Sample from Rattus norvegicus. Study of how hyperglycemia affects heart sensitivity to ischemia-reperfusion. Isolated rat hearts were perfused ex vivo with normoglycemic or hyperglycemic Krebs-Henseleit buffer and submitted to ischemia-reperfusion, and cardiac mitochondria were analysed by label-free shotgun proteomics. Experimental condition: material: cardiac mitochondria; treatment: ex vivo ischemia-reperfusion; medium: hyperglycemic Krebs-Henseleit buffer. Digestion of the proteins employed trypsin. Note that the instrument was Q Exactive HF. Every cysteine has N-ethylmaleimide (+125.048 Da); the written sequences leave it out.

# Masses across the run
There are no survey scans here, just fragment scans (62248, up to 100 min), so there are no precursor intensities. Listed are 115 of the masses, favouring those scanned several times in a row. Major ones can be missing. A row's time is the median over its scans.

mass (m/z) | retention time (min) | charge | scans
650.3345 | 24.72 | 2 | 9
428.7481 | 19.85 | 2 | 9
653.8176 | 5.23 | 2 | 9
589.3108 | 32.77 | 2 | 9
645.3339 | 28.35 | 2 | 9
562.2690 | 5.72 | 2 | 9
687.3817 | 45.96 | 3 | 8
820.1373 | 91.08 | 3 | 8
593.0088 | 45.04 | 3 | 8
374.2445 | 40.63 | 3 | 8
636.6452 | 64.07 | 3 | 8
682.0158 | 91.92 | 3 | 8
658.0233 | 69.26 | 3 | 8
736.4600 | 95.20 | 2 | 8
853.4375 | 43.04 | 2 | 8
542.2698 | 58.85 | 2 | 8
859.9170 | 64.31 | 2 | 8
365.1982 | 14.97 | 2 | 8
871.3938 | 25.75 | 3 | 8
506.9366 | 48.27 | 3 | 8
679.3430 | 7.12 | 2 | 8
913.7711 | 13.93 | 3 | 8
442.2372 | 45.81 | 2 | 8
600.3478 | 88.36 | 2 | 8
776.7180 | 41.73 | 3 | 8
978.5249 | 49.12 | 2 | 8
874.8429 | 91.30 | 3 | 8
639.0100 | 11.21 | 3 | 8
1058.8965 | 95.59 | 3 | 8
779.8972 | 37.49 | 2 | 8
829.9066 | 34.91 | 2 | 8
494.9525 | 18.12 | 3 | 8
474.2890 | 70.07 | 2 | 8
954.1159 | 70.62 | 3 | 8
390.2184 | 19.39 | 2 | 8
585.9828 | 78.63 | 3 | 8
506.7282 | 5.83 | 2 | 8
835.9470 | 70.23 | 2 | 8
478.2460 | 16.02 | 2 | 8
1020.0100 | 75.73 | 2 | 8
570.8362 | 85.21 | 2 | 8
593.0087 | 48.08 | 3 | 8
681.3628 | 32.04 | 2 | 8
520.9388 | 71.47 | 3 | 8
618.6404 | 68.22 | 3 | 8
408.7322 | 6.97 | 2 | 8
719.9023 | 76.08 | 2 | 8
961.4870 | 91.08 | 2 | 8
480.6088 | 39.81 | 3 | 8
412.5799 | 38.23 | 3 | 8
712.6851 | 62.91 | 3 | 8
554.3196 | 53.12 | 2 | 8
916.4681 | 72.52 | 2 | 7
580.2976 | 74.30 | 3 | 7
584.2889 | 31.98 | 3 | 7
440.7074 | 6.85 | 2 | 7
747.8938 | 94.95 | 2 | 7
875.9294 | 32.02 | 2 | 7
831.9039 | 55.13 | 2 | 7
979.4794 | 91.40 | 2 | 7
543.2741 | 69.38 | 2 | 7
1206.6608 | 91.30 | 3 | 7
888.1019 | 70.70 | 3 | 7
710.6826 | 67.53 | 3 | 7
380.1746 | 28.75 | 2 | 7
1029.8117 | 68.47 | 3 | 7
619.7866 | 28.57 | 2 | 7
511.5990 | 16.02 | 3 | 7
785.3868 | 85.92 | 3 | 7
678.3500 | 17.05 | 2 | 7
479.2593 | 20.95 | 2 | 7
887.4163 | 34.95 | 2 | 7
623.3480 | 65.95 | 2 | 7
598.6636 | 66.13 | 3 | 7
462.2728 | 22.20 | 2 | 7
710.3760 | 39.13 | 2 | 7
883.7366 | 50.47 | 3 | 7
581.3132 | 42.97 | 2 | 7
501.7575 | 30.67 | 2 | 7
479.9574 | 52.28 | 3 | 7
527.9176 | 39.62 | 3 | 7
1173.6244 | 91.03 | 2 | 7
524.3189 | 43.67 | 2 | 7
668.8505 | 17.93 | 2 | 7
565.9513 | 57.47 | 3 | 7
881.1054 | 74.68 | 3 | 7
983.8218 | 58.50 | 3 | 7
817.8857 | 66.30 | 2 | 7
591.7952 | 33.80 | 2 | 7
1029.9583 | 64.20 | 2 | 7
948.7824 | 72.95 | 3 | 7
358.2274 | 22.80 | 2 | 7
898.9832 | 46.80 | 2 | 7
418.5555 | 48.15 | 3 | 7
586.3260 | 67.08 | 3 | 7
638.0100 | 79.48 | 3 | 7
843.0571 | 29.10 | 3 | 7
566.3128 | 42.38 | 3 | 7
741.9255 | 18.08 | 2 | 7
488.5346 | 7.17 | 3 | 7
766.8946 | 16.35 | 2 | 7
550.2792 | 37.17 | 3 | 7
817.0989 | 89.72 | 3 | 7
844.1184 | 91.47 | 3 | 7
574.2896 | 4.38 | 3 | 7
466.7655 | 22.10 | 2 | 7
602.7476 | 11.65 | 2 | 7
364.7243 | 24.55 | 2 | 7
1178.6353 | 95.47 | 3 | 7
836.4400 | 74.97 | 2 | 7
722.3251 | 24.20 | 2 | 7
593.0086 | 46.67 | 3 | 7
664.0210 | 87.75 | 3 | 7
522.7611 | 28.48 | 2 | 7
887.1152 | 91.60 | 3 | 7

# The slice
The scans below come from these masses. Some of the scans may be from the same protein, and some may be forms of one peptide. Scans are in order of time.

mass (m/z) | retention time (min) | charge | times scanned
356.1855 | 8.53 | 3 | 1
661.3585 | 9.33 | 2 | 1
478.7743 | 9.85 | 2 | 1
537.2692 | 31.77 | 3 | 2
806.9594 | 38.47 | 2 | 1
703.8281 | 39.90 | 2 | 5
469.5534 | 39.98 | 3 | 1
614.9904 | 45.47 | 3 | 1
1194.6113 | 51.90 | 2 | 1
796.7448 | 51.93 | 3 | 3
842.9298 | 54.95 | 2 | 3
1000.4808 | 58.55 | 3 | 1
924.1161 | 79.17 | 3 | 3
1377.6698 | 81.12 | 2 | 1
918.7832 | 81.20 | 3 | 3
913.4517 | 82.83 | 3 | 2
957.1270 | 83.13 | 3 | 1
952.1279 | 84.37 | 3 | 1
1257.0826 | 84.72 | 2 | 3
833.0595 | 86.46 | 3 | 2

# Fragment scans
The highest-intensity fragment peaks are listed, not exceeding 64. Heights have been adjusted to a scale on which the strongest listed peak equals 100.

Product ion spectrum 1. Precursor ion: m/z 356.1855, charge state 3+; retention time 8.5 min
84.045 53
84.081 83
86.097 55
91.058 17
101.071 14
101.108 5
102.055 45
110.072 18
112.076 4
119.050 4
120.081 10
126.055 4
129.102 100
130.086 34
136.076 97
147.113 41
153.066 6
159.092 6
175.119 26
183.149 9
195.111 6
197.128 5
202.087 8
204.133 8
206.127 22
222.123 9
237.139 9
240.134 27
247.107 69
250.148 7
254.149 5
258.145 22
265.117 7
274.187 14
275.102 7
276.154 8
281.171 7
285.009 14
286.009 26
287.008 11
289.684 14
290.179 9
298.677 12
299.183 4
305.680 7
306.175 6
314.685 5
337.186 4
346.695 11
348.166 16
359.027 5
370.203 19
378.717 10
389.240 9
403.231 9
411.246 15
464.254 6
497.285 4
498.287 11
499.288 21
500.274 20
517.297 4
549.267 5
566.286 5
What it could be:
#1 EYEKQLEK (90%)
Protein: ATP synthase peripheral stalk subunit d, mitochondrial (Atp5pd, P31399)
What each peak is: [(84.045, "immonium E-H2O"), (84.081, "immonium K-NH3"), (86.097, "immonium L/I"), (101.071, "immonium Q"), (101.108, "immonium K"), (102.055, "a1"), (129.102, "y1-H2O"), (130.086, "y1-NH3"), (136.076, "immonium Y"), (147.113, "y1"), (250.148, "y4-H2O++"), (258.145, "y2-H2O"), (265.117, "a2"), (275.102, "b2-H2O"), (276.154, "y2"), (314.685, "y5-NH3++"), (378.717, "y6-H2O++"), (389.240, "y3"), (499.288, "y4-H2O"), (500.274, "y4-NH3"), (517.297, "y4"), (549.267, "internal-YEKQ")]

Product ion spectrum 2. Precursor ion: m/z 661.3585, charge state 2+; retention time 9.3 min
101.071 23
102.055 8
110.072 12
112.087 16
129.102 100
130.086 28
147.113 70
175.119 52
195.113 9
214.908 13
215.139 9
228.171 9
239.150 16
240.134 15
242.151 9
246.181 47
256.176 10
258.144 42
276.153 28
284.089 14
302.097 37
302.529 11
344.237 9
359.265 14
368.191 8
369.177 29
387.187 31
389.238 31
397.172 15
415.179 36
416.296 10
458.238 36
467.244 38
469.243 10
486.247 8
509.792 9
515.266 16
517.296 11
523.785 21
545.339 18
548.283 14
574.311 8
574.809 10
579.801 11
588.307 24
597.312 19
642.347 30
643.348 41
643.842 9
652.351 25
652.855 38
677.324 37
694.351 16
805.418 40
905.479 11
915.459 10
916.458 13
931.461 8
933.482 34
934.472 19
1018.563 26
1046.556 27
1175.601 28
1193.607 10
Compared with scan 1, this peptide measures about 255.17 Da heavier. The peaks in common include that scan's y1, y2, y3 and y4.
What it could be:
#1 VREYEKQLEK (99%)
Protein: ATP synthase peripheral stalk subunit d, mitochondrial (Atp5pd, P31399)
What each peak is: [(101.071, "immonium Q"), (102.055, "immonium E"), (112.087, "immonium R-NH3"), (129.102, "y1-H2O"), (130.086, "y1-NH3"), (147.113, "y1"), (239.150, "b2-NH3"), (242.151, "internal-QL"), (256.176, "b2"), (258.144, "y2-H2O"), (276.153, "y2"), (368.191, "b3-NH3"), (389.238, "y3"), (458.238, "b7-H2O++"), (467.244, "b7++"), (515.266, "b8-NH3++"), (517.296, "y4"), (523.785, "b8++"), (548.283, "b4"), (588.307, "b9++"), (652.351, "p-H2O++"), (652.855, "p-H2O++ isotope"), (677.324, "b5"), (805.418, "b6"), (905.479, "a7"), (915.459, "b7-H2O"), (916.458, "b7-NH3"), (933.482, "b7"), (1018.563, "a8"), (1046.556, "b8"), (1175.601, "b9")]

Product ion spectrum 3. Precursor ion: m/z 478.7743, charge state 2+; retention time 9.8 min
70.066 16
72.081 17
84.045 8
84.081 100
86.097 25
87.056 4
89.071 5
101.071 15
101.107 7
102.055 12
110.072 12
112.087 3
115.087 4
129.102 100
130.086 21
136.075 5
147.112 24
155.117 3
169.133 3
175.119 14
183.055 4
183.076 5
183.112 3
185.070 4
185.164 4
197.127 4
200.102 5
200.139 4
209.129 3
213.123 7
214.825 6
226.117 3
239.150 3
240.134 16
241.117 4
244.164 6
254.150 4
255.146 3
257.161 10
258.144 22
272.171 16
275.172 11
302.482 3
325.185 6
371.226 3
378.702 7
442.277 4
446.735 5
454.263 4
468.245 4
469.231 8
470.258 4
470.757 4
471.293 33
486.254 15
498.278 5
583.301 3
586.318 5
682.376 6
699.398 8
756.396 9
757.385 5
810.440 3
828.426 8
What it could be:
#1 KLPDLDQK (85%)
Protein: Testis expressed 54 (Wdr74, B0BNI2)
What each peak is: [(70.066, "immonium P"), (84.045, "immonium Q-NH3"), (84.081, "immonium K-NH3"), (86.097, "immonium L/I"), (101.071, "immonium Q"), (101.107, "a1"), (129.102, "y1-H2O"), (130.086, "y1-NH3"), (147.112, "y1"), (257.161, "y2-H2O"), (258.144, "y2-NH3"), (275.172, "y2"), (454.263, "b4"), (470.258, "p-NH3++"), (470.757, "p-NH3++ isotope"), (486.254, "y4-NH3"), (682.376, "b6"), (810.440, "b7")]

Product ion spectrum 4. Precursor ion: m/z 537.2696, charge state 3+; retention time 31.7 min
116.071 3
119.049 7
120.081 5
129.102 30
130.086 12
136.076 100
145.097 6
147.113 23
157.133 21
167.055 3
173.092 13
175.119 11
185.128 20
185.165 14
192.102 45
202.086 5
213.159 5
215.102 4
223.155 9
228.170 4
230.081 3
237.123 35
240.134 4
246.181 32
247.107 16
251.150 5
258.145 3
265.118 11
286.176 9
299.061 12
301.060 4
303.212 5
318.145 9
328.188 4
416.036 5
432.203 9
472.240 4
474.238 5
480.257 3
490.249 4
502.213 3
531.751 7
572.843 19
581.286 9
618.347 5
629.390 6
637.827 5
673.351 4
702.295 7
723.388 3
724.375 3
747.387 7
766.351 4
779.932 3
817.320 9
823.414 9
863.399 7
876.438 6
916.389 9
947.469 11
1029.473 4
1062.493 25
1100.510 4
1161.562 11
What it could be:
#1 YTALVDAEEKEDVK (99%)
Protein: ATP synthase peripheral stalk subunit d, mitochondrial (Atp5pd, P31399)
What each peak is: [(129.102, "y1-H2O"), (130.086, "y1-NH3"), (136.076, "immonium Y"), (145.097, "internal-TA-CO"), (147.113, "y1"), (157.133, "internal-AL-CO"), (173.092, "internal-TA"), (185.128, "internal-AL"), (185.165, "internal-LV-CO"), (213.159, "internal-LV"), (215.102, "internal-VD"), (228.170, "y2-H2O"), (237.123, "a2"), (240.134, "internal-EK-H2O"), (246.181, "y2"), (247.107, "b2-H2O"), (258.145, "internal-EK"), (265.118, "b2"), (286.176, "internal-TAL"), (318.145, "b3-H2O"), (328.188, "internal-LVD"), (472.240, "y4-H2O"), (474.238, "y8++"), (490.249, "y4"), (502.213, "internal-EKED"), (531.751, "y9++"), (581.286, "y10++"), (618.347, "y5"), (637.827, "y11++"), (673.351, "y12++"), (747.387, "y6"), (876.438, "y7"), (947.469, "y8"), (1062.493, "y9"), (1161.562, "y10")]

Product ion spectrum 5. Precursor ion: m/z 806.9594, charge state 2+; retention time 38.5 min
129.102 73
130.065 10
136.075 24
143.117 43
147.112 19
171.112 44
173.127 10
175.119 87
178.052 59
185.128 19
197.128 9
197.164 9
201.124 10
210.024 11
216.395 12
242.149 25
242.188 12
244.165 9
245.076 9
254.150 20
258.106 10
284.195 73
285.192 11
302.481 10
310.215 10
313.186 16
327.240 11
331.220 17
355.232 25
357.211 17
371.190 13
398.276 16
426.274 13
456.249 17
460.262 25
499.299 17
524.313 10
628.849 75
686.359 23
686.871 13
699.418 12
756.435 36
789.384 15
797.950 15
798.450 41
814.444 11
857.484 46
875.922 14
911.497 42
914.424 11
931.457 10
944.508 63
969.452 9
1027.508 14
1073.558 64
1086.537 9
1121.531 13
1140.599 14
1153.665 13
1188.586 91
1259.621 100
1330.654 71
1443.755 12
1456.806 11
What it could be: no confident match

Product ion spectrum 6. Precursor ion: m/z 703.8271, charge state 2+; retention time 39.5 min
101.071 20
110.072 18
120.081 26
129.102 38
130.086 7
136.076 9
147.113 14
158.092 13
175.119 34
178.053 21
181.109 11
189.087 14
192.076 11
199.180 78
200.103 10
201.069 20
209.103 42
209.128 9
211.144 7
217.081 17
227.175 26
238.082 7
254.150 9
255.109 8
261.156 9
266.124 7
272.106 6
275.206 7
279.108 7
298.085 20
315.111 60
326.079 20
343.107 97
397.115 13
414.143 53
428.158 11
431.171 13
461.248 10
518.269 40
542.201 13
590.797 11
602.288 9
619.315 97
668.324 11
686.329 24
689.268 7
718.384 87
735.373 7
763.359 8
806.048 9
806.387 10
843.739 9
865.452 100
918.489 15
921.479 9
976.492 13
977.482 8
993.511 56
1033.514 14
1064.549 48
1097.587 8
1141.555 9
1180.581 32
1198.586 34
What it could be:
#1 NCAQFVTGSQAR (99%)
Protein: ATP synthase peripheral stalk subunit d, mitochondrial (Atp5pd, P31399)
What each peak is: [(101.071, "immonium Q"), (120.081, "immonium F"), (158.092, "y1-NH3"), (175.119, "y1"), (200.103, "internal-AQ"), (315.111, "a2"), (326.079, "b2-NH3"), (343.107, "b2"), (397.115, "b3-NH3"), (414.143, "b3"), (428.158, "internal-CAQ"), (461.248, "y4"), (518.269, "y5"), (542.201, "b4"), (602.288, "y6-NH3"), (619.315, "y6"), (689.268, "b5"), (718.384, "y7"), (865.452, "y8"), (976.492, "y9-NH3"), (993.511, "y9"), (1064.549, "y10")]

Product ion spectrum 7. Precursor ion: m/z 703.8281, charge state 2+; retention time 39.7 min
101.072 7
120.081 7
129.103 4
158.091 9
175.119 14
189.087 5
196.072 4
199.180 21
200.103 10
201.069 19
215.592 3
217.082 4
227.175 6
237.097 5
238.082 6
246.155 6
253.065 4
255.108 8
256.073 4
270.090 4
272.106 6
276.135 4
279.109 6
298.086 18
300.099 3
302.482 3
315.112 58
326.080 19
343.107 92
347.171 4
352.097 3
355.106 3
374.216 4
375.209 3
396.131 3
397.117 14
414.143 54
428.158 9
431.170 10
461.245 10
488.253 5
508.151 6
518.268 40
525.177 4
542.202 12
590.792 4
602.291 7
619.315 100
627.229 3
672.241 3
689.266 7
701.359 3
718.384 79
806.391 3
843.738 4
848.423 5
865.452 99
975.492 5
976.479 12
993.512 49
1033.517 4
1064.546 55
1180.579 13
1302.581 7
Same precursor as scan 6 and at about the same time. Recurring here: scan 6's y1, y4, y5, y6, y7, y8, y9 and y10.
What it could be:
#1 NCAQFVTGSQAR (99%)
Protein: ATP synthase peripheral stalk subunit d, mitochondrial (Atp5pd, P31399)
What each peak is: [(101.072, "immonium Q"), (120.081, "immonium F"), (158.091, "y1-NH3"), (175.119, "y1"), (200.103, "internal-AQ"), (246.155, "y2"), (272.106, "internal-CA-CO"), (276.135, "internal-QF"), (300.099, "internal-CA"), (315.112, "a2"), (326.080, "b2-NH3"), (343.107, "b2"), (347.171, "internal-AQF"), (374.216, "y3"), (396.131, "b3-H2O"), (397.117, "b3-NH3"), (414.143, "b3"), (428.158, "internal-CAQ"), (461.245, "y4"), (488.253, "y9-H2O++"), (518.268, "y5"), (525.177, "b4-NH3"), (542.202, "b4"), (602.291, "y6-NH3"), (619.315, "y6"), (672.241, "b5-NH3"), (689.266, "b5"), (701.359, "y7-NH3"), (718.384, "y7"), (848.423, "y8-NH3"), (865.452, "y8"), (975.492, "y9-H2O"), (976.479, "y9-NH3"), (993.512, "y9"), (1064.546, "y10")]

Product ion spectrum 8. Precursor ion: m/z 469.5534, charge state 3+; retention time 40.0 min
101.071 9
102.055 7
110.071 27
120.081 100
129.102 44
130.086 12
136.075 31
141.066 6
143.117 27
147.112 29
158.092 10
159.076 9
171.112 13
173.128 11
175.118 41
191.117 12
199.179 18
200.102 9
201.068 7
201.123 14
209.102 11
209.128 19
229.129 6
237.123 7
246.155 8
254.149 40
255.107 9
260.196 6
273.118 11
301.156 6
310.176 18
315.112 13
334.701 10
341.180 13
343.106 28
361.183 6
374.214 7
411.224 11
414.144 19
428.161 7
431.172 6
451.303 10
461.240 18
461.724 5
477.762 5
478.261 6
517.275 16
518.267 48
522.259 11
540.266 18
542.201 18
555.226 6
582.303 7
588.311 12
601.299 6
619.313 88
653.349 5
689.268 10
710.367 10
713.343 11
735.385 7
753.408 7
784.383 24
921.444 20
Same neutral mass as scan 6, in a different charge state and at about the same time. The peaks in common include that scan's b2, b3, b4, b5, y1, y4, y5 and y6.
What it could be:
#1 NCAQFVTGSQAR (99%)
Protein: ATP synthase peripheral stalk subunit d, mitochondrial (Atp5pd, P31399)
What each peak is: [(101.071, "immonium Q"), (120.081, "immonium F"), (141.066, "internal-TG-H2O"), (158.092, "y1-NH3"), (159.076, "internal-TG"), (173.128, "internal-VT-CO"), (175.118, "y1"), (200.102, "internal-AQ"), (201.123, "internal-VT"), (229.129, "y2-NH3"), (246.155, "y2"), (255.107, "internal-GSQ-H2O"), (273.118, "internal-GSQ"), (301.156, "y6-H2O++"), (315.112, "a2"), (343.106, "b2"), (374.214, "y3"), (414.144, "b3"), (428.161, "internal-CAQ"), (461.240, "y4"), (518.267, "y5"), (542.201, "b4"), (601.299, "y6-H2O"), (619.313, "y6"), (689.268, "b5")]
Further peaks fit a co-eluting peptide: LGNTVHAMIMYR [z=3] - b2 171.112, y4 582.303, y5 713.343, y6 784.383, y7 921.444

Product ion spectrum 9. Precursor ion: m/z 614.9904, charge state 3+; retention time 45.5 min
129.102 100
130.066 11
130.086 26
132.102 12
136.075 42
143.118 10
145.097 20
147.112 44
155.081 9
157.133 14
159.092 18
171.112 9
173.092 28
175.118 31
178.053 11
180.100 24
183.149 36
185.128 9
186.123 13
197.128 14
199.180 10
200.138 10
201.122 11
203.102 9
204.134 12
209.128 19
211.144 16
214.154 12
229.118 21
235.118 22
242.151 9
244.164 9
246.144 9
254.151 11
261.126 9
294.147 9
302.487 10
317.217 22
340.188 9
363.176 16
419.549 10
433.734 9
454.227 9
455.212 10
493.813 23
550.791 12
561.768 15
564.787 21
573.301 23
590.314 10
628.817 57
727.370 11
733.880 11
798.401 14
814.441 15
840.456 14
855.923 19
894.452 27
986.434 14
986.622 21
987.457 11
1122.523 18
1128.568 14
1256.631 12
What it could be:
#1 RKYPYWPHQPIENL with an M+2 precursor (85%)
Protein: ATP synthase peripheral stalk subunit d, mitochondrial (Atp5pd, P31399)
What each peak is: [(132.102, "y1"), (136.075, "immonium Y"), (159.092, "immonium W"), (229.118, "y2-NH3"), (246.144, "y2"), (340.188, "internal-PIE"), (363.176, "internal-PHQ"), (454.227, "internal-PIEN"), (564.787, "b8++"), (628.817, "b9++"), (733.880, "b11++"), (798.401, "b12++"), (894.452, "b6"), (1128.568, "b8"), (1256.631, "b9")]

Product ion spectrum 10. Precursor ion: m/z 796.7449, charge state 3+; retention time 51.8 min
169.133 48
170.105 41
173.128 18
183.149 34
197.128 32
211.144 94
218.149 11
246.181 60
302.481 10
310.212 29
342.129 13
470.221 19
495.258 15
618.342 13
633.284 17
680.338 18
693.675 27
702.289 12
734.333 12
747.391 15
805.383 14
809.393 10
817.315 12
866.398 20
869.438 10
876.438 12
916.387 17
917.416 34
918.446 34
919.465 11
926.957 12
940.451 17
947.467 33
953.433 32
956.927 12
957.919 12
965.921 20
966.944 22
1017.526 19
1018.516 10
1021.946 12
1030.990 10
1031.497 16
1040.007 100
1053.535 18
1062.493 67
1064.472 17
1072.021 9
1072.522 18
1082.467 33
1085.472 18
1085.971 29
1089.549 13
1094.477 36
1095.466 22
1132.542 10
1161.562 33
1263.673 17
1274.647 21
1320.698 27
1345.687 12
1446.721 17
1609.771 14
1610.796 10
Against scan 4, the neutral mass is about 778.43 Da heavier. Recurring here: scan 4's y2, y5, y6, y7, y8, y9 and y10.
What it could be:
#1 IPVPEDKYTALVDAEEKEDVK (99%)
Protein: ATP synthase peripheral stalk subunit d, mitochondrial (Atp5pd, P31399)
What each peak is: [(169.133, "internal-PV-CO"), (183.149, "a2"), (197.128, "internal-PV"), (211.144, "b2"), (246.181, "y2"), (310.212, "b3"), (342.129, "internal-PED"), (470.221, "internal-PEDK"), (618.342, "y5"), (633.284, "internal-PEDKY"), (693.675, "y18+++"), (734.333, "internal-PEDKYT"), (747.391, "y6"), (869.438, "y15++"), (876.438, "y7"), (918.446, "y16-NH3++"), (926.957, "y16++"), (947.467, "y8"), (1030.990, "y18-H2O++"), (1031.497, "y18-NH3++"), (1040.007, "y18++"), (1062.493, "y9"), (1072.021, "b19++"), (1072.522, "b19++ isotope"), (1089.549, "y19++"), (1161.562, "y10"), (1274.647, "y11"), (1345.687, "y12"), (1446.721, "y13"), (1609.771, "y14")]
Further peaks fit a co-eluting peptide: SGKGPILMELQTYR [z=2] - y7 940.451, y8 1053.535, y10 1263.673, y11 1320.698

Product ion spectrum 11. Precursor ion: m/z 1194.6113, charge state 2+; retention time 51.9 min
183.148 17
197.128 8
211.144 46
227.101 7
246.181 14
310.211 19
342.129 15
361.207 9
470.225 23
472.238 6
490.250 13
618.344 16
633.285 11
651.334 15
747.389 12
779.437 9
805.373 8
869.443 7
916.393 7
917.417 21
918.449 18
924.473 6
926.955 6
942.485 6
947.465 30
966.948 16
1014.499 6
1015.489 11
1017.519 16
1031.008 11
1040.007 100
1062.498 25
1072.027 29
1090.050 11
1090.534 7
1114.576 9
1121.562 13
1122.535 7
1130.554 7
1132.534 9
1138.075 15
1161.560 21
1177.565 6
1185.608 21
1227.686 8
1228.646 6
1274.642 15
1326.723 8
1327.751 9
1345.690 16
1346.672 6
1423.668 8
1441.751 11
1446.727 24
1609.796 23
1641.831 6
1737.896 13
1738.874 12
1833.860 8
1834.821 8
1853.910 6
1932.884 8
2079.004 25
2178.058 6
Same neutral mass as scan 10, in a different charge state and at about the same time. Recurring here: that scan's y10, y11, y12, y13, y14, y15++, y16++ and y18++.
What it could be:
#1 IPVPEDKYTALVDAEEKEDVK (99%)
Protein: ATP synthase peripheral stalk subunit d, mitochondrial (Atp5pd, P31399)
What each peak is: [(183.148, "a2"), (197.128, "internal-PV"), (211.144, "b2"), (227.101, "internal-PE"), (246.181, "y2"), (310.211, "b3"), (342.129, "internal-PED"), (361.207, "y3"), (470.225, "internal-PEDK"), (472.238, "y4-H2O"), (490.250, "y4"), (618.344, "y5"), (633.285, "internal-PEDKY"), (651.334, "b6"), (747.389, "y6"), (779.437, "b7"), (869.443, "y15++"), (918.449, "y16-NH3++"), (924.473, "b8-H2O"), (926.955, "y16++"), (942.485, "b8"), (947.465, "y8"), (1014.499, "b18++"), (1031.008, "y18-H2O++"), (1040.007, "y18++"), (1062.498, "y9"), (1072.027, "b19++"), (1114.576, "b10"), (1121.562, "b20++"), (1138.075, "y20++"), (1161.560, "y10"), (1185.608, "p-H2O++"), (1274.642, "y11"), (1326.723, "b12"), (1345.690, "y12"), (1441.751, "b13"), (1446.727, "y13"), (1609.796, "y14"), (1641.831, "b15"), (1737.896, "y15"), (2079.004, "y18"), (2178.058, "y19")]

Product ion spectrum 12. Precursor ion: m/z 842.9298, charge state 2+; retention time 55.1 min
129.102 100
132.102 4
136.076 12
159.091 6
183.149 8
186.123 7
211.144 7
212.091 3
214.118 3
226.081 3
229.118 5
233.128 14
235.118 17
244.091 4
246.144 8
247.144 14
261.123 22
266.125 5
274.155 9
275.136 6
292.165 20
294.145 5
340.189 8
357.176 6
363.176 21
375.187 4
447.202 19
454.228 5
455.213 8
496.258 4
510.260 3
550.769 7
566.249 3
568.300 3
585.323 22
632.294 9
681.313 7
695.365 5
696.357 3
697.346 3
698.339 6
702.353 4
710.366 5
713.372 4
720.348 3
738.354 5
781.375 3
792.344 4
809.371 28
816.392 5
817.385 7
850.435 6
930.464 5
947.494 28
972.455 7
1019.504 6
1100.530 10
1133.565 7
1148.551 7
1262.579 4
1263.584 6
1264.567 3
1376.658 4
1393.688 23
What it could be:
#1 KYPYWPHQPIENL (99%)
Protein: ATP synthase peripheral stalk subunit d, mitochondrial (Atp5pd, P31399)
What each peak is: [(132.102, "y1"), (136.076, "immonium Y"), (159.091, "immonium W"), (229.118, "y2-NH3"), (246.144, "y2"), (274.155, "b2-H2O"), (275.136, "b2-NH3"), (292.165, "b2"), (340.189, "internal-PIE"), (357.176, "y3-H2O"), (363.176, "internal-PHQ"), (375.187, "y3"), (447.202, "internal-PYW"), (454.228, "internal-PIEN"), (550.769, "b8++"), (568.300, "y5-NH3"), (585.323, "y5"), (681.313, "internal-PYWPH"), (695.365, "y6-H2O"), (696.357, "y6-NH3"), (697.346, "y11++"), (702.353, "internal-PHQPIE"), (710.366, "a5"), (720.348, "b11++"), (738.354, "b5"), (809.371, "internal-PYWPHQ"), (850.435, "y7"), (930.464, "y8-NH3"), (947.494, "y8"), (1100.530, "b8"), (1133.565, "y9"), (1376.658, "y11-NH3"), (1393.688, "y11")]

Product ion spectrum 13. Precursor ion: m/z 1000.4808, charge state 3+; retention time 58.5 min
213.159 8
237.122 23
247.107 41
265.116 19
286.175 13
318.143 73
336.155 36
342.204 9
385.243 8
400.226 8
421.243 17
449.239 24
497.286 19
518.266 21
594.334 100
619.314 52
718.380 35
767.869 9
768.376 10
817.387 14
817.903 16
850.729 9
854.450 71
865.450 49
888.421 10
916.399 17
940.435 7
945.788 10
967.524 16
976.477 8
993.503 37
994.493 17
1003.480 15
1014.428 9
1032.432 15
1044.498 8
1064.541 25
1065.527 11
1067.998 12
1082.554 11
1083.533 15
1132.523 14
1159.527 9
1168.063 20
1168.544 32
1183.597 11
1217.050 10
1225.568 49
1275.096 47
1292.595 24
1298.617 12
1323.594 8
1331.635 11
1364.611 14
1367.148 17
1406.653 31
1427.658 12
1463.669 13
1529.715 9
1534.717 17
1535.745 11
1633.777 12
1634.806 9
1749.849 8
What it could be:
#1 YTALVDAEEKEDVKNCAQFVTGSQAR with an M+2 precursor (99%)
Protein: ATP synthase peripheral stalk subunit d, mitochondrial (Atp5pd, P31399)
What each peak is: [(213.159, "internal-LV"), (237.122, "a2"), (247.107, "b2-H2O"), (265.116, "b2"), (286.175, "internal-TAL"), (318.143, "b3-H2O"), (336.155, "b3"), (385.243, "internal-TALV"), (421.243, "a4"), (449.239, "b4"), (518.266, "y5"), (619.314, "y6"), (718.380, "y7"), (767.869, "y13++"), (768.376, "y13++ isotope"), (865.450, "y8"), (976.477, "y9-NH3"), (993.503, "y9"), (994.493, "y17-H2O++"), (1003.480, "y17++"), (1064.541, "y10"), (1067.998, "y18++"), (1132.523, "y19++"), (1159.527, "y20-NH3++"), (1168.063, "y20++"), (1217.050, "y21-NH3++"), (1225.568, "y21++"), (1275.096, "y22++"), (1292.595, "y11"), (1331.635, "y23++"), (1364.611, "b12"), (1367.148, "y24++"), (1406.653, "y12"), (1463.669, "b13"), (1534.717, "y13"), (1633.777, "y14")]

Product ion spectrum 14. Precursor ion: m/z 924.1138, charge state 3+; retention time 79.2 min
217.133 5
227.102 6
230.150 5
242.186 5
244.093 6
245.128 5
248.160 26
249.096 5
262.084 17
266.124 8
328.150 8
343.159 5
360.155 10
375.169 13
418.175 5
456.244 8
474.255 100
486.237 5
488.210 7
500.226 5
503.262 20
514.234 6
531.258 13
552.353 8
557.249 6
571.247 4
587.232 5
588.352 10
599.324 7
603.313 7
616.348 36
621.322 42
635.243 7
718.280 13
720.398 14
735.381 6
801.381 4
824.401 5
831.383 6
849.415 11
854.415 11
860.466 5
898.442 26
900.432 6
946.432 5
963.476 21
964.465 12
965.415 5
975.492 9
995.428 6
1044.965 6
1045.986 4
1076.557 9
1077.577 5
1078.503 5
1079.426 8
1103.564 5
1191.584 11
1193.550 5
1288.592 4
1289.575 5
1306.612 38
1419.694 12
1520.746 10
What it could be:
#1 IKNM(ox)IPFDQM(ox)TIDDLNEVFPETK (99%)
Protein: ATP synthase peripheral stalk subunit d, mitochondrial (Atp5pd, P31399)
What each peak is: [(217.133, "internal-PF-CO"), (227.102, "internal-PE"), (230.150, "y2-H2O"), (242.186, "b2"), (244.093, "internal-DQ"), (245.128, "internal-PF"), (248.160, "y2"), (262.084, "internal-NM(ox)"), (328.150, "internal-PET"), (343.159, "internal-DLN"), (360.155, "internal-PFD"), (375.169, "internal-NM(ox)I"), (456.244, "y4-H2O"), (474.255, "y4"), (486.237, "b4-NH3"), (488.210, "internal-PFDQ"), (503.262, "b4"), (552.353, "b5-CH4SO"), (588.352, "a5"), (599.324, "b5-NH3"), (603.313, "y5-H2O"), (616.348, "b5"), (621.322, "y5"), (635.243, "internal-PFDQM(ox)"), (720.398, "y6"), (860.466, "b7"), (963.476, "y8"), (975.492, "b8"), (1076.557, "y9"), (1103.564, "b9"), (1191.584, "y10"), (1288.592, "y11-H2O"), (1289.575, "y11-NH3"), (1306.612, "y11"), (1419.694, "y12"), (1520.746, "y13")]

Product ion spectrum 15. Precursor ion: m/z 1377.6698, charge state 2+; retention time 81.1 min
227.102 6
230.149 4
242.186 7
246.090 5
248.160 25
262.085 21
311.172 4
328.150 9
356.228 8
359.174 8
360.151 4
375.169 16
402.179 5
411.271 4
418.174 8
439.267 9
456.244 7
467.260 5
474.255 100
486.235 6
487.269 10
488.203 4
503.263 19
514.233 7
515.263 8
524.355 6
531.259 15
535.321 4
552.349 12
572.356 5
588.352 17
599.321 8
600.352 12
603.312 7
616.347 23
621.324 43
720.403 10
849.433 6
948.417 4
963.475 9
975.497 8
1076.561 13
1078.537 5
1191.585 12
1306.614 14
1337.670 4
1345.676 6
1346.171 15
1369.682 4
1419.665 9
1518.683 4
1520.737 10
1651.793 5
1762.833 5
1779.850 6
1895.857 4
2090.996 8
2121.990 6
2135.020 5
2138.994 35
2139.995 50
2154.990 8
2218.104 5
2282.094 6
Compared with scan 14, this peptide measures about 15.99 Da lighter. Recurring here: scan 14's y2, y4, y5, y8, y9, y10, y11 and y13.
What it could be:
#1 IKNM(ox)IPFDQMTIDDLNEVFPETK (99%)
Protein: ATP synthase peripheral stalk subunit d, mitochondrial (Atp5pd, P31399)
What each peak is: [(227.102, "internal-PE"), (230.149, "y2-H2O"), (242.186, "b2"), (248.160, "y2"), (262.085, "internal-NM(ox)"), (328.150, "internal-PET"), (356.228, "b3"), (375.169, "internal-NM(ox)I"), (439.267, "b4-CH4SO"), (456.244, "y4-H2O"), (474.255, "y4"), (486.235, "b4-NH3"), (503.263, "b4"), (552.349, "b5-CH4SO"), (588.352, "a5"), (599.321, "b5-NH3"), (603.312, "y5-H2O"), (616.347, "b5"), (621.324, "y5"), (849.433, "y7"), (963.475, "y8"), (975.497, "b8"), (1076.561, "y9"), (1191.585, "y10"), (1306.614, "y11"), (1345.676, "p-CH4SO++"), (1346.171, "p-CH4SO++ isotope"), (1520.737, "y13"), (1651.793, "y14"), (1779.850, "y15"), (2138.994, "y18"), (2139.995, "y18 isotope")]

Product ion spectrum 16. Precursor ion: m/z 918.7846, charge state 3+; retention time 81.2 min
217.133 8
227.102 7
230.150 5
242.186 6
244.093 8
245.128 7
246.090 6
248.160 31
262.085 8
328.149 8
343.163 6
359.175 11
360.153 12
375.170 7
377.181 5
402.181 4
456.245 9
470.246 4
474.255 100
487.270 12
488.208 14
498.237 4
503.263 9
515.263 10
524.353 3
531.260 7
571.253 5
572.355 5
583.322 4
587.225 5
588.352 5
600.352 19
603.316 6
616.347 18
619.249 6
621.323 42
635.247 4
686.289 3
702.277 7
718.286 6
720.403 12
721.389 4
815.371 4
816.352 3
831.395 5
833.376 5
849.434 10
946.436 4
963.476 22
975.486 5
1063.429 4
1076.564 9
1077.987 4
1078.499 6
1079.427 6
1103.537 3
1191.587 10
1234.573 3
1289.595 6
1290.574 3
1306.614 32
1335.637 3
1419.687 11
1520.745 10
Same neutral mass as scan 15, in a different charge state and at about the same time. Recurring here: that scan's y4, y5, y7, y8, y9, y10, y11 and y13.
What it could be:
#1 IKNM(ox)IPFDQMTIDDLNEVFPETK (70%)
#2 IKNMIPFDQM(ox)TIDDLNEVFPETK (30%)
Positional isomers that this scan does not fully resolve.
Protein: ATP synthase peripheral stalk subunit d, mitochondrial (Atp5pd, P31399)
What each peak is for the leading candidate: [(217.133, "internal-PF-CO"), (227.102, "internal-PE"), (230.150, "y2-H2O"), (242.186, "b2"), (244.093, "internal-DQ"), (245.128, "internal-PF"), (248.160, "y2"), (262.085, "internal-NM(ox)"), (328.149, "internal-PET"), (343.163, "internal-DLN"), (360.153, "internal-PFD"), (375.170, "internal-NM(ox)I"), (456.245, "y4-H2O"), (474.255, "y4"), (503.263, "b4"), (588.352, "a5"), (603.316, "y5-H2O"), (616.347, "b5"), (619.249, "internal-PFDQM"), (621.323, "y5"), (849.434, "y7"), (963.476, "y8"), (975.486, "b8"), (1076.564, "y9"), (1191.587, "y10"), (1289.595, "y11-NH3"), (1306.614, "y11"), (1335.637, "b11"), (1419.687, "y12"), (1520.745, "y13")]

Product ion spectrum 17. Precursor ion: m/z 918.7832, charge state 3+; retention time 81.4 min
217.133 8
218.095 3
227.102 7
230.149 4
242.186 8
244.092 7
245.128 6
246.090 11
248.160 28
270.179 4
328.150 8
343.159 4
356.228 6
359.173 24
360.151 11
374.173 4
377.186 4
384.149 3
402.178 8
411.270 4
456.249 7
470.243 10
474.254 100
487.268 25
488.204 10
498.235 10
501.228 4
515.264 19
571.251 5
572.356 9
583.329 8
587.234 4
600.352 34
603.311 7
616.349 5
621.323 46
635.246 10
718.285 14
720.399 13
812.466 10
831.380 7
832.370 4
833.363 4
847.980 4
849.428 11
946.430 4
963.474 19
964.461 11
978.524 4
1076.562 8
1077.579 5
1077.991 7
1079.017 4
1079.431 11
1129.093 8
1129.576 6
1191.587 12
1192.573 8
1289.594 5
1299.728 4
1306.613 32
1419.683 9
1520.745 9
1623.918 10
Same neutral mass as scan 15, at another charge and at about the same time. A modification may sit on another residue here, which would move the fragments between the two sites. Recurring here: scan 15's y4, y5, y7, y8, y9, y10, y11 and y13.
What it could be:
#1 IKNMIPFDQM(ox)TIDDLNEVFPETK (99%)
Protein: ATP synthase peripheral stalk subunit d, mitochondrial (Atp5pd, P31399)
What each peak is: [(217.133, "internal-PF-CO"), (218.095, "internal-NM-CO"), (227.102, "internal-PE"), (230.149, "y2-H2O"), (242.186, "b2"), (244.092, "internal-DQ"), (245.128, "internal-PF"), (246.090, "internal-NM"), (248.160, "y2"), (328.150, "internal-PET"), (343.159, "internal-DLN"), (356.228, "b3"), (359.173, "internal-NMI"), (374.173, "internal-FPE"), (456.249, "y4-H2O"), (470.243, "b4-NH3"), (474.254, "y4"), (487.268, "b4"), (572.356, "a5"), (583.329, "b5-NH3"), (600.352, "b5"), (603.311, "y5-H2O"), (621.323, "y5"), (635.246, "internal-PFDQM(ox)"), (831.380, "b14-NH3++"), (849.428, "y7"), (963.474, "y8"), (1076.562, "y9"), (1077.991, "y18++"), (1191.587, "y10"), (1289.594, "y11-NH3"), (1306.613, "y11"), (1520.745, "y13")]

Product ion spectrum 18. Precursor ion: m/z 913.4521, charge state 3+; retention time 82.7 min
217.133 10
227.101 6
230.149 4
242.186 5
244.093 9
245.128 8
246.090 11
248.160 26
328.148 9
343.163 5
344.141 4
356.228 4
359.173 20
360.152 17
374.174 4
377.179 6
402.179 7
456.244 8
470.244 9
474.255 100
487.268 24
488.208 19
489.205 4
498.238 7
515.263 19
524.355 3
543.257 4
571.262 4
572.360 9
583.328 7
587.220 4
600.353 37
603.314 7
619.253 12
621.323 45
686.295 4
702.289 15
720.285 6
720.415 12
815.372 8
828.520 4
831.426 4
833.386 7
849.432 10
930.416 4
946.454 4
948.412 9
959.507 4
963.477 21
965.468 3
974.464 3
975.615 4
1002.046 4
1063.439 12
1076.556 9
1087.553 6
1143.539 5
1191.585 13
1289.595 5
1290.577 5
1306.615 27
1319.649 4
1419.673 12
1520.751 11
Against scan 15, this peptide measures about 15.99 Da lighter. Shared peaks include that scan's y4, y5, y7, y8, y9, y10, y11 and y13. Moved by the same mass: that scan's b4 to 487.268, b5 to 600.353, b8 to 959.507.
What it could be:
#1 IKNMIPFDQMTIDDLNEVFPETK (99%)
Protein: ATP synthase peripheral stalk subunit d, mitochondrial (Atp5pd, P31399)
What each peak is: [(217.133, "internal-PF-CO"), (227.101, "internal-PE"), (230.149, "y2-H2O"), (242.186, "b2"), (244.093, "internal-DQ"), (245.128, "internal-PF"), (246.090, "internal-NM"), (248.160, "y2"), (328.148, "internal-PET"), (343.163, "internal-DLN"), (356.228, "b3"), (359.173, "internal-NMI"), (360.152, "internal-PFD"), (456.244, "y4-H2O"), (470.244, "b4-NH3"), (474.255, "y4"), (487.268, "b4"), (572.360, "a5"), (583.328, "b5-NH3"), (600.353, "b5"), (603.314, "y5-H2O"), (619.253, "internal-PFDQM"), (621.323, "y5"), (831.426, "y7-H2O"), (849.432, "y7"), (946.454, "y8-NH3"), (959.507, "b8"), (963.477, "y8"), (1076.556, "y9"), (1087.553, "b9"), (1191.585, "y10"), (1289.595, "y11-NH3"), (1306.615, "y11"), (1319.649, "b11"), (1520.751, "y13")]

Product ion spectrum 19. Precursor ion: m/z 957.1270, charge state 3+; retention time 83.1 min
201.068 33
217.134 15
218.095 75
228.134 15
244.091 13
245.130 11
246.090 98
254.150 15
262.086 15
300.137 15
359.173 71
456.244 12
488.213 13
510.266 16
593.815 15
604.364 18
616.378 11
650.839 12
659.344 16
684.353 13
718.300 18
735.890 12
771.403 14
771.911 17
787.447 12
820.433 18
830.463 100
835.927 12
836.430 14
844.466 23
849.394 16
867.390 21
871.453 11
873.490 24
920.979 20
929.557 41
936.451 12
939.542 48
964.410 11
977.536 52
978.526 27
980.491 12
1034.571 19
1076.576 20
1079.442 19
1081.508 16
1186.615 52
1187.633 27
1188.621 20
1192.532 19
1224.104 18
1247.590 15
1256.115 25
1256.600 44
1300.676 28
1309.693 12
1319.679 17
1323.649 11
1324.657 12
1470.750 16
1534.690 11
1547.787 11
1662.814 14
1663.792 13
What it could be:
#1 NMIPFDQM(ox)TIDDLNEVFPETKLDK (90%)
Protein: ATP synthase peripheral stalk subunit d, mitochondrial (Atp5pd, P31399)
What each peak is: [(218.095, "a2"), (246.090, "b2"), (359.173, "b3"), (456.244, "internal-LNEV"), (488.213, "internal-PFDQ"), (604.364, "y5"), (684.353, "internal-PETKLD"), (830.463, "y7"), (977.536, "y8"), (1187.633, "y10-H2O"), (1188.621, "y10-NH3"), (1247.590, "y21-NH3++"), (1319.679, "y11"), (1547.787, "y13"), (1662.814, "y14")]

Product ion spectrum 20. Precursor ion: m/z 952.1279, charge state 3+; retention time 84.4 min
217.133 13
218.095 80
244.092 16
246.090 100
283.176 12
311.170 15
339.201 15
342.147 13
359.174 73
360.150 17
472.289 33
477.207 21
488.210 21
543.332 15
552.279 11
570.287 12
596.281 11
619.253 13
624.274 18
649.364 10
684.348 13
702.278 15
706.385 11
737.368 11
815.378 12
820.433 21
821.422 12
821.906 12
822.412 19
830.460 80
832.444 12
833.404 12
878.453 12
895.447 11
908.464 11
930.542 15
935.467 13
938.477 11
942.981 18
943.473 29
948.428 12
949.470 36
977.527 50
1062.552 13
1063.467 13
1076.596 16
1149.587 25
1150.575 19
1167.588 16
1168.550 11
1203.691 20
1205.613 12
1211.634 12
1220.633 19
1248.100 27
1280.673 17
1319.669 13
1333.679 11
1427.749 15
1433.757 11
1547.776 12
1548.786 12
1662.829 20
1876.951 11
What it could be:
#1 NMIPFDQMTIDDLNEVFPETKLDK with an M+1 precursor (90%)
Protein: ATP synthase peripheral stalk subunit d, mitochondrial (Atp5pd, P31399)
What each peak is: [(218.095, "a2"), (246.090, "b2"), (342.147, "b3-NH3"), (359.174, "b3"), (488.210, "internal-PFDQ"), (619.253, "internal-PFDQM"), (830.460, "y7"), (977.527, "y8"), (1076.596, "y9"), (1248.100, "y21++"), (1319.669, "y11"), (1662.829, "y14"), (1876.951, "y16")]

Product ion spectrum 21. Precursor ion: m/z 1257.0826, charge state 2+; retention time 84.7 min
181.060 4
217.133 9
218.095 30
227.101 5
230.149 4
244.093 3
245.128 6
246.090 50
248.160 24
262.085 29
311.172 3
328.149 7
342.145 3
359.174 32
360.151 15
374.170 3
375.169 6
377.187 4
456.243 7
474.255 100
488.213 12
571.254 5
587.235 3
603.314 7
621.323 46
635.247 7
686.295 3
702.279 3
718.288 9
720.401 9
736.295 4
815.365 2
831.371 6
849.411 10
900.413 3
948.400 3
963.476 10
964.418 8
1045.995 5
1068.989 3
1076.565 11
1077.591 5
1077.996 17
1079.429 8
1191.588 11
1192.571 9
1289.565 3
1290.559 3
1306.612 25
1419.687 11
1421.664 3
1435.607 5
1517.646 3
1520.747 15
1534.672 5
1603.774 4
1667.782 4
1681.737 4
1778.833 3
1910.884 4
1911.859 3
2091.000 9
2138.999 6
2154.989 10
Against scan 15, the neutral mass is about 241.17 Da lighter. Recurring here: scan 15's y2, y4, y5, y8, y9, y10, y11 and y13.
What it could be:
#1 NMIPFDQM(ox)TIDDLNEVFPETK (99%)
Protein: ATP synthase peripheral stalk subunit d, mitochondrial (Atp5pd, P31399)
What each peak is: [(217.133, "internal-PF-CO"), (218.095, "a2"), (227.101, "internal-PE"), (230.149, "y2-H2O"), (244.093, "internal-DQ"), (245.128, "internal-PF"), (246.090, "b2"), (248.160, "y2"), (328.149, "internal-PET"), (342.145, "b3-NH3"), (359.174, "b3"), (374.170, "internal-FPE"), (456.243, "y4-H2O"), (474.255, "y4"), (488.213, "internal-PFDQ"), (603.314, "y5-H2O"), (621.323, "y5"), (635.247, "internal-PFDQM(ox)"), (736.295, "internal-PFDQM(ox)T"), (963.476, "y8"), (1045.995, "y18-CH4SO++"), (1068.989, "y18-H2O++"), (1076.565, "y9"), (1077.996, "y18++"), (1191.588, "y10"), (1306.612, "y11"), (1419.687, "y12"), (1520.747, "y13"), (1603.774, "y14-CH4SO"), (1667.782, "y14"), (2091.000, "y18-CH4SO"), (2154.989, "y18")]

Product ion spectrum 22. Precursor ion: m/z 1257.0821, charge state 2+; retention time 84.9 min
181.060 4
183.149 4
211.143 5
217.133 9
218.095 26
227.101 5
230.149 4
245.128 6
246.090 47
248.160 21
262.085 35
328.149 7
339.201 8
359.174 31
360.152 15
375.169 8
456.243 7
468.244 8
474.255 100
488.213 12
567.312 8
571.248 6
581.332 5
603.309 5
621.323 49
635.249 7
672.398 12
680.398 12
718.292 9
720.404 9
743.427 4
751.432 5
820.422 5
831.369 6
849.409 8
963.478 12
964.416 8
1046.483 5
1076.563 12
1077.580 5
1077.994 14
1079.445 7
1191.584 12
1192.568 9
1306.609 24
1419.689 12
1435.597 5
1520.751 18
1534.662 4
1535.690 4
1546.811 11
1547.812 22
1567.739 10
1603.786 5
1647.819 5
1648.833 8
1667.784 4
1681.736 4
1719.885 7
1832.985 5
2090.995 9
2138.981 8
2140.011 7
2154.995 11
The same precursor as scan 21 and at about the same time. Recurring here: that scan's y9, y10, y11, y12, y13, y14, y18 and y18++.
What it could be:
#1 NMIPFDQM(ox)TIDDLNEVFPETK (99%)
Protein: ATP synthase peripheral stalk subunit d, mitochondrial (Atp5pd, P31399)
What each peak is: [(183.149, "internal-IP-CO"), (211.143, "internal-IP"), (217.133, "internal-PF-CO"), (218.095, "a2"), (227.101, "internal-PE"), (230.149, "y2-H2O"), (245.128, "internal-PF"), (246.090, "b2"), (248.160, "y2"), (328.149, "internal-PET"), (359.174, "b3"), (360.152, "internal-PFD"), (456.243, "y4-H2O"), (474.255, "y4"), (488.213, "internal-PFDQ"), (603.309, "y5-H2O"), (621.323, "y5"), (635.249, "internal-PFDQM(ox)"), (963.478, "y8"), (1076.563, "y9"), (1077.994, "y18++"), (1191.584, "y10"), (1306.609, "y11"), (1419.689, "y12"), (1520.751, "y13"), (1603.786, "y14-CH4SO"), (1667.784, "y14"), (2090.995, "y18-CH4SO"), (2154.995, "y18")]

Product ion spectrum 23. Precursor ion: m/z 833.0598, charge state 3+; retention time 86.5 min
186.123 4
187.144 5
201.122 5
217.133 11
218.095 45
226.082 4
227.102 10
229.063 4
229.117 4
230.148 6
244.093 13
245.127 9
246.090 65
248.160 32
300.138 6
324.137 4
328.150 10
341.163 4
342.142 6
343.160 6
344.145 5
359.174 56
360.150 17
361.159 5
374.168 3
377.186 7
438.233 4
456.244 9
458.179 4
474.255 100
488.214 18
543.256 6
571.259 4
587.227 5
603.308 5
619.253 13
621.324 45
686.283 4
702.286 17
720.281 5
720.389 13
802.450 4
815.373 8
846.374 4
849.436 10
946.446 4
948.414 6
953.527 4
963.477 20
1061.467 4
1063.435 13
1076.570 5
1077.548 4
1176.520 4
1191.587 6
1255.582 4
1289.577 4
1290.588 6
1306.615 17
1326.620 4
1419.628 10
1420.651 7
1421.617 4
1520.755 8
Relative to scan 22, the neutral mass is about 15.99 Da lighter. The peaks in common include scan 22's y2, y4, y5, y8, y9, y10, y11 and y13.
What it could be:
#1 NMIPFDQMTIDDLNEVFPETK (99%)
Protein: ATP synthase peripheral stalk subunit d, mitochondrial (Atp5pd, P31399)
What each peak is: [(217.133, "internal-PF-CO"), (218.095, "a2"), (227.102, "internal-PE"), (229.063, "b2-NH3"), (229.117, "y4-NH3++"), (230.148, "y2-H2O"), (244.093, "internal-DQ"), (245.127, "internal-PF"), (246.090, "b2"), (248.160, "y2"), (328.150, "internal-PET"), (341.163, "b3-H2O"), (343.160, "internal-DLN"), (344.145, "internal-IDD"), (359.174, "b3"), (374.168, "internal-FPE"), (456.244, "y4-H2O"), (474.255, "y4"), (488.214, "internal-PFDQ"), (619.253, "internal-PFDQM"), (621.324, "y5"), (720.389, "y6"), (846.374, "b7"), (849.436, "y7"), (946.446, "y8-NH3"), (963.477, "y8"), (1076.570, "y9"), (1191.587, "y10"), (1306.615, "y11"), (1421.617, "b12"), (1520.755, "y13")]

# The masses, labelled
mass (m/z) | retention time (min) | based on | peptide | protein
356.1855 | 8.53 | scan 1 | EYEKQLEK | Atp5pd
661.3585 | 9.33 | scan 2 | VREYEKQLEK | Atp5pd
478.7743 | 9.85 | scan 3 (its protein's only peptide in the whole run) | KLPDLDQK | Wdr74 (rests on one peptide)
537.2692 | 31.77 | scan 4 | YTALVDAEEKEDVK | Atp5pd
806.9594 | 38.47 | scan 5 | unknown | -
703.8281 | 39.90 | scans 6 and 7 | NCAQFVTGSQAR | Atp5pd
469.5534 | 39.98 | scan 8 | NCAQFVTGSQAR | Atp5pd
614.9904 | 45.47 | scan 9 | RKYPYWPHQPIENL with an M+2 precursor | Atp5pd
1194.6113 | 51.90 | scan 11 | IPVPEDKYTALVDAEEKEDVK | Atp5pd
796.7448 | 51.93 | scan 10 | IPVPEDKYTALVDAEEKEDVK | Atp5pd
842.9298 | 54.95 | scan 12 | KYPYWPHQPIENL | Atp5pd
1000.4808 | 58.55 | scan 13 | YTALVDAEEKEDVKNCAQFVTGSQAR with an M+2 precursor | Atp5pd
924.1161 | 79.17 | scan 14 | IKNM(ox)IPFDQM(ox)TIDDLNEVFPETK | Atp5pd
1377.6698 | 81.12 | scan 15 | IKNM(ox)IPFDQMTIDDLNEVFPETK | Atp5pd
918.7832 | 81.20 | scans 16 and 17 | IKNMIPFDQM(ox)TIDDLNEVFPETK | Atp5pd
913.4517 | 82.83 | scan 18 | IKNMIPFDQMTIDDLNEVFPETK | Atp5pd
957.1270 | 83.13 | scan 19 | NMIPFDQM(ox)TIDDLNEVFPETKLDK | Atp5pd
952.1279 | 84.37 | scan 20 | NMIPFDQMTIDDLNEVFPETKLDK with an M+1 precursor | Atp5pd
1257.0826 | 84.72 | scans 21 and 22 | NMIPFDQM(ox)TIDDLNEVFPETK | Atp5pd
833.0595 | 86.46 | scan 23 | NMIPFDQMTIDDLNEVFPETK | Atp5pd

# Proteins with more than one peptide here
- Scans 1, 2, 4, 6, 7, 8, 9, 10, 11, 12, 13, 14, 15, 16, 17, 18, 19, 20, 21, 22 and 23: 11 peptides of ATP synthase peripheral stalk subunit d, mitochondrial (Atp5pd, P31399). These scans cover residues 79-161 of its 161 residues.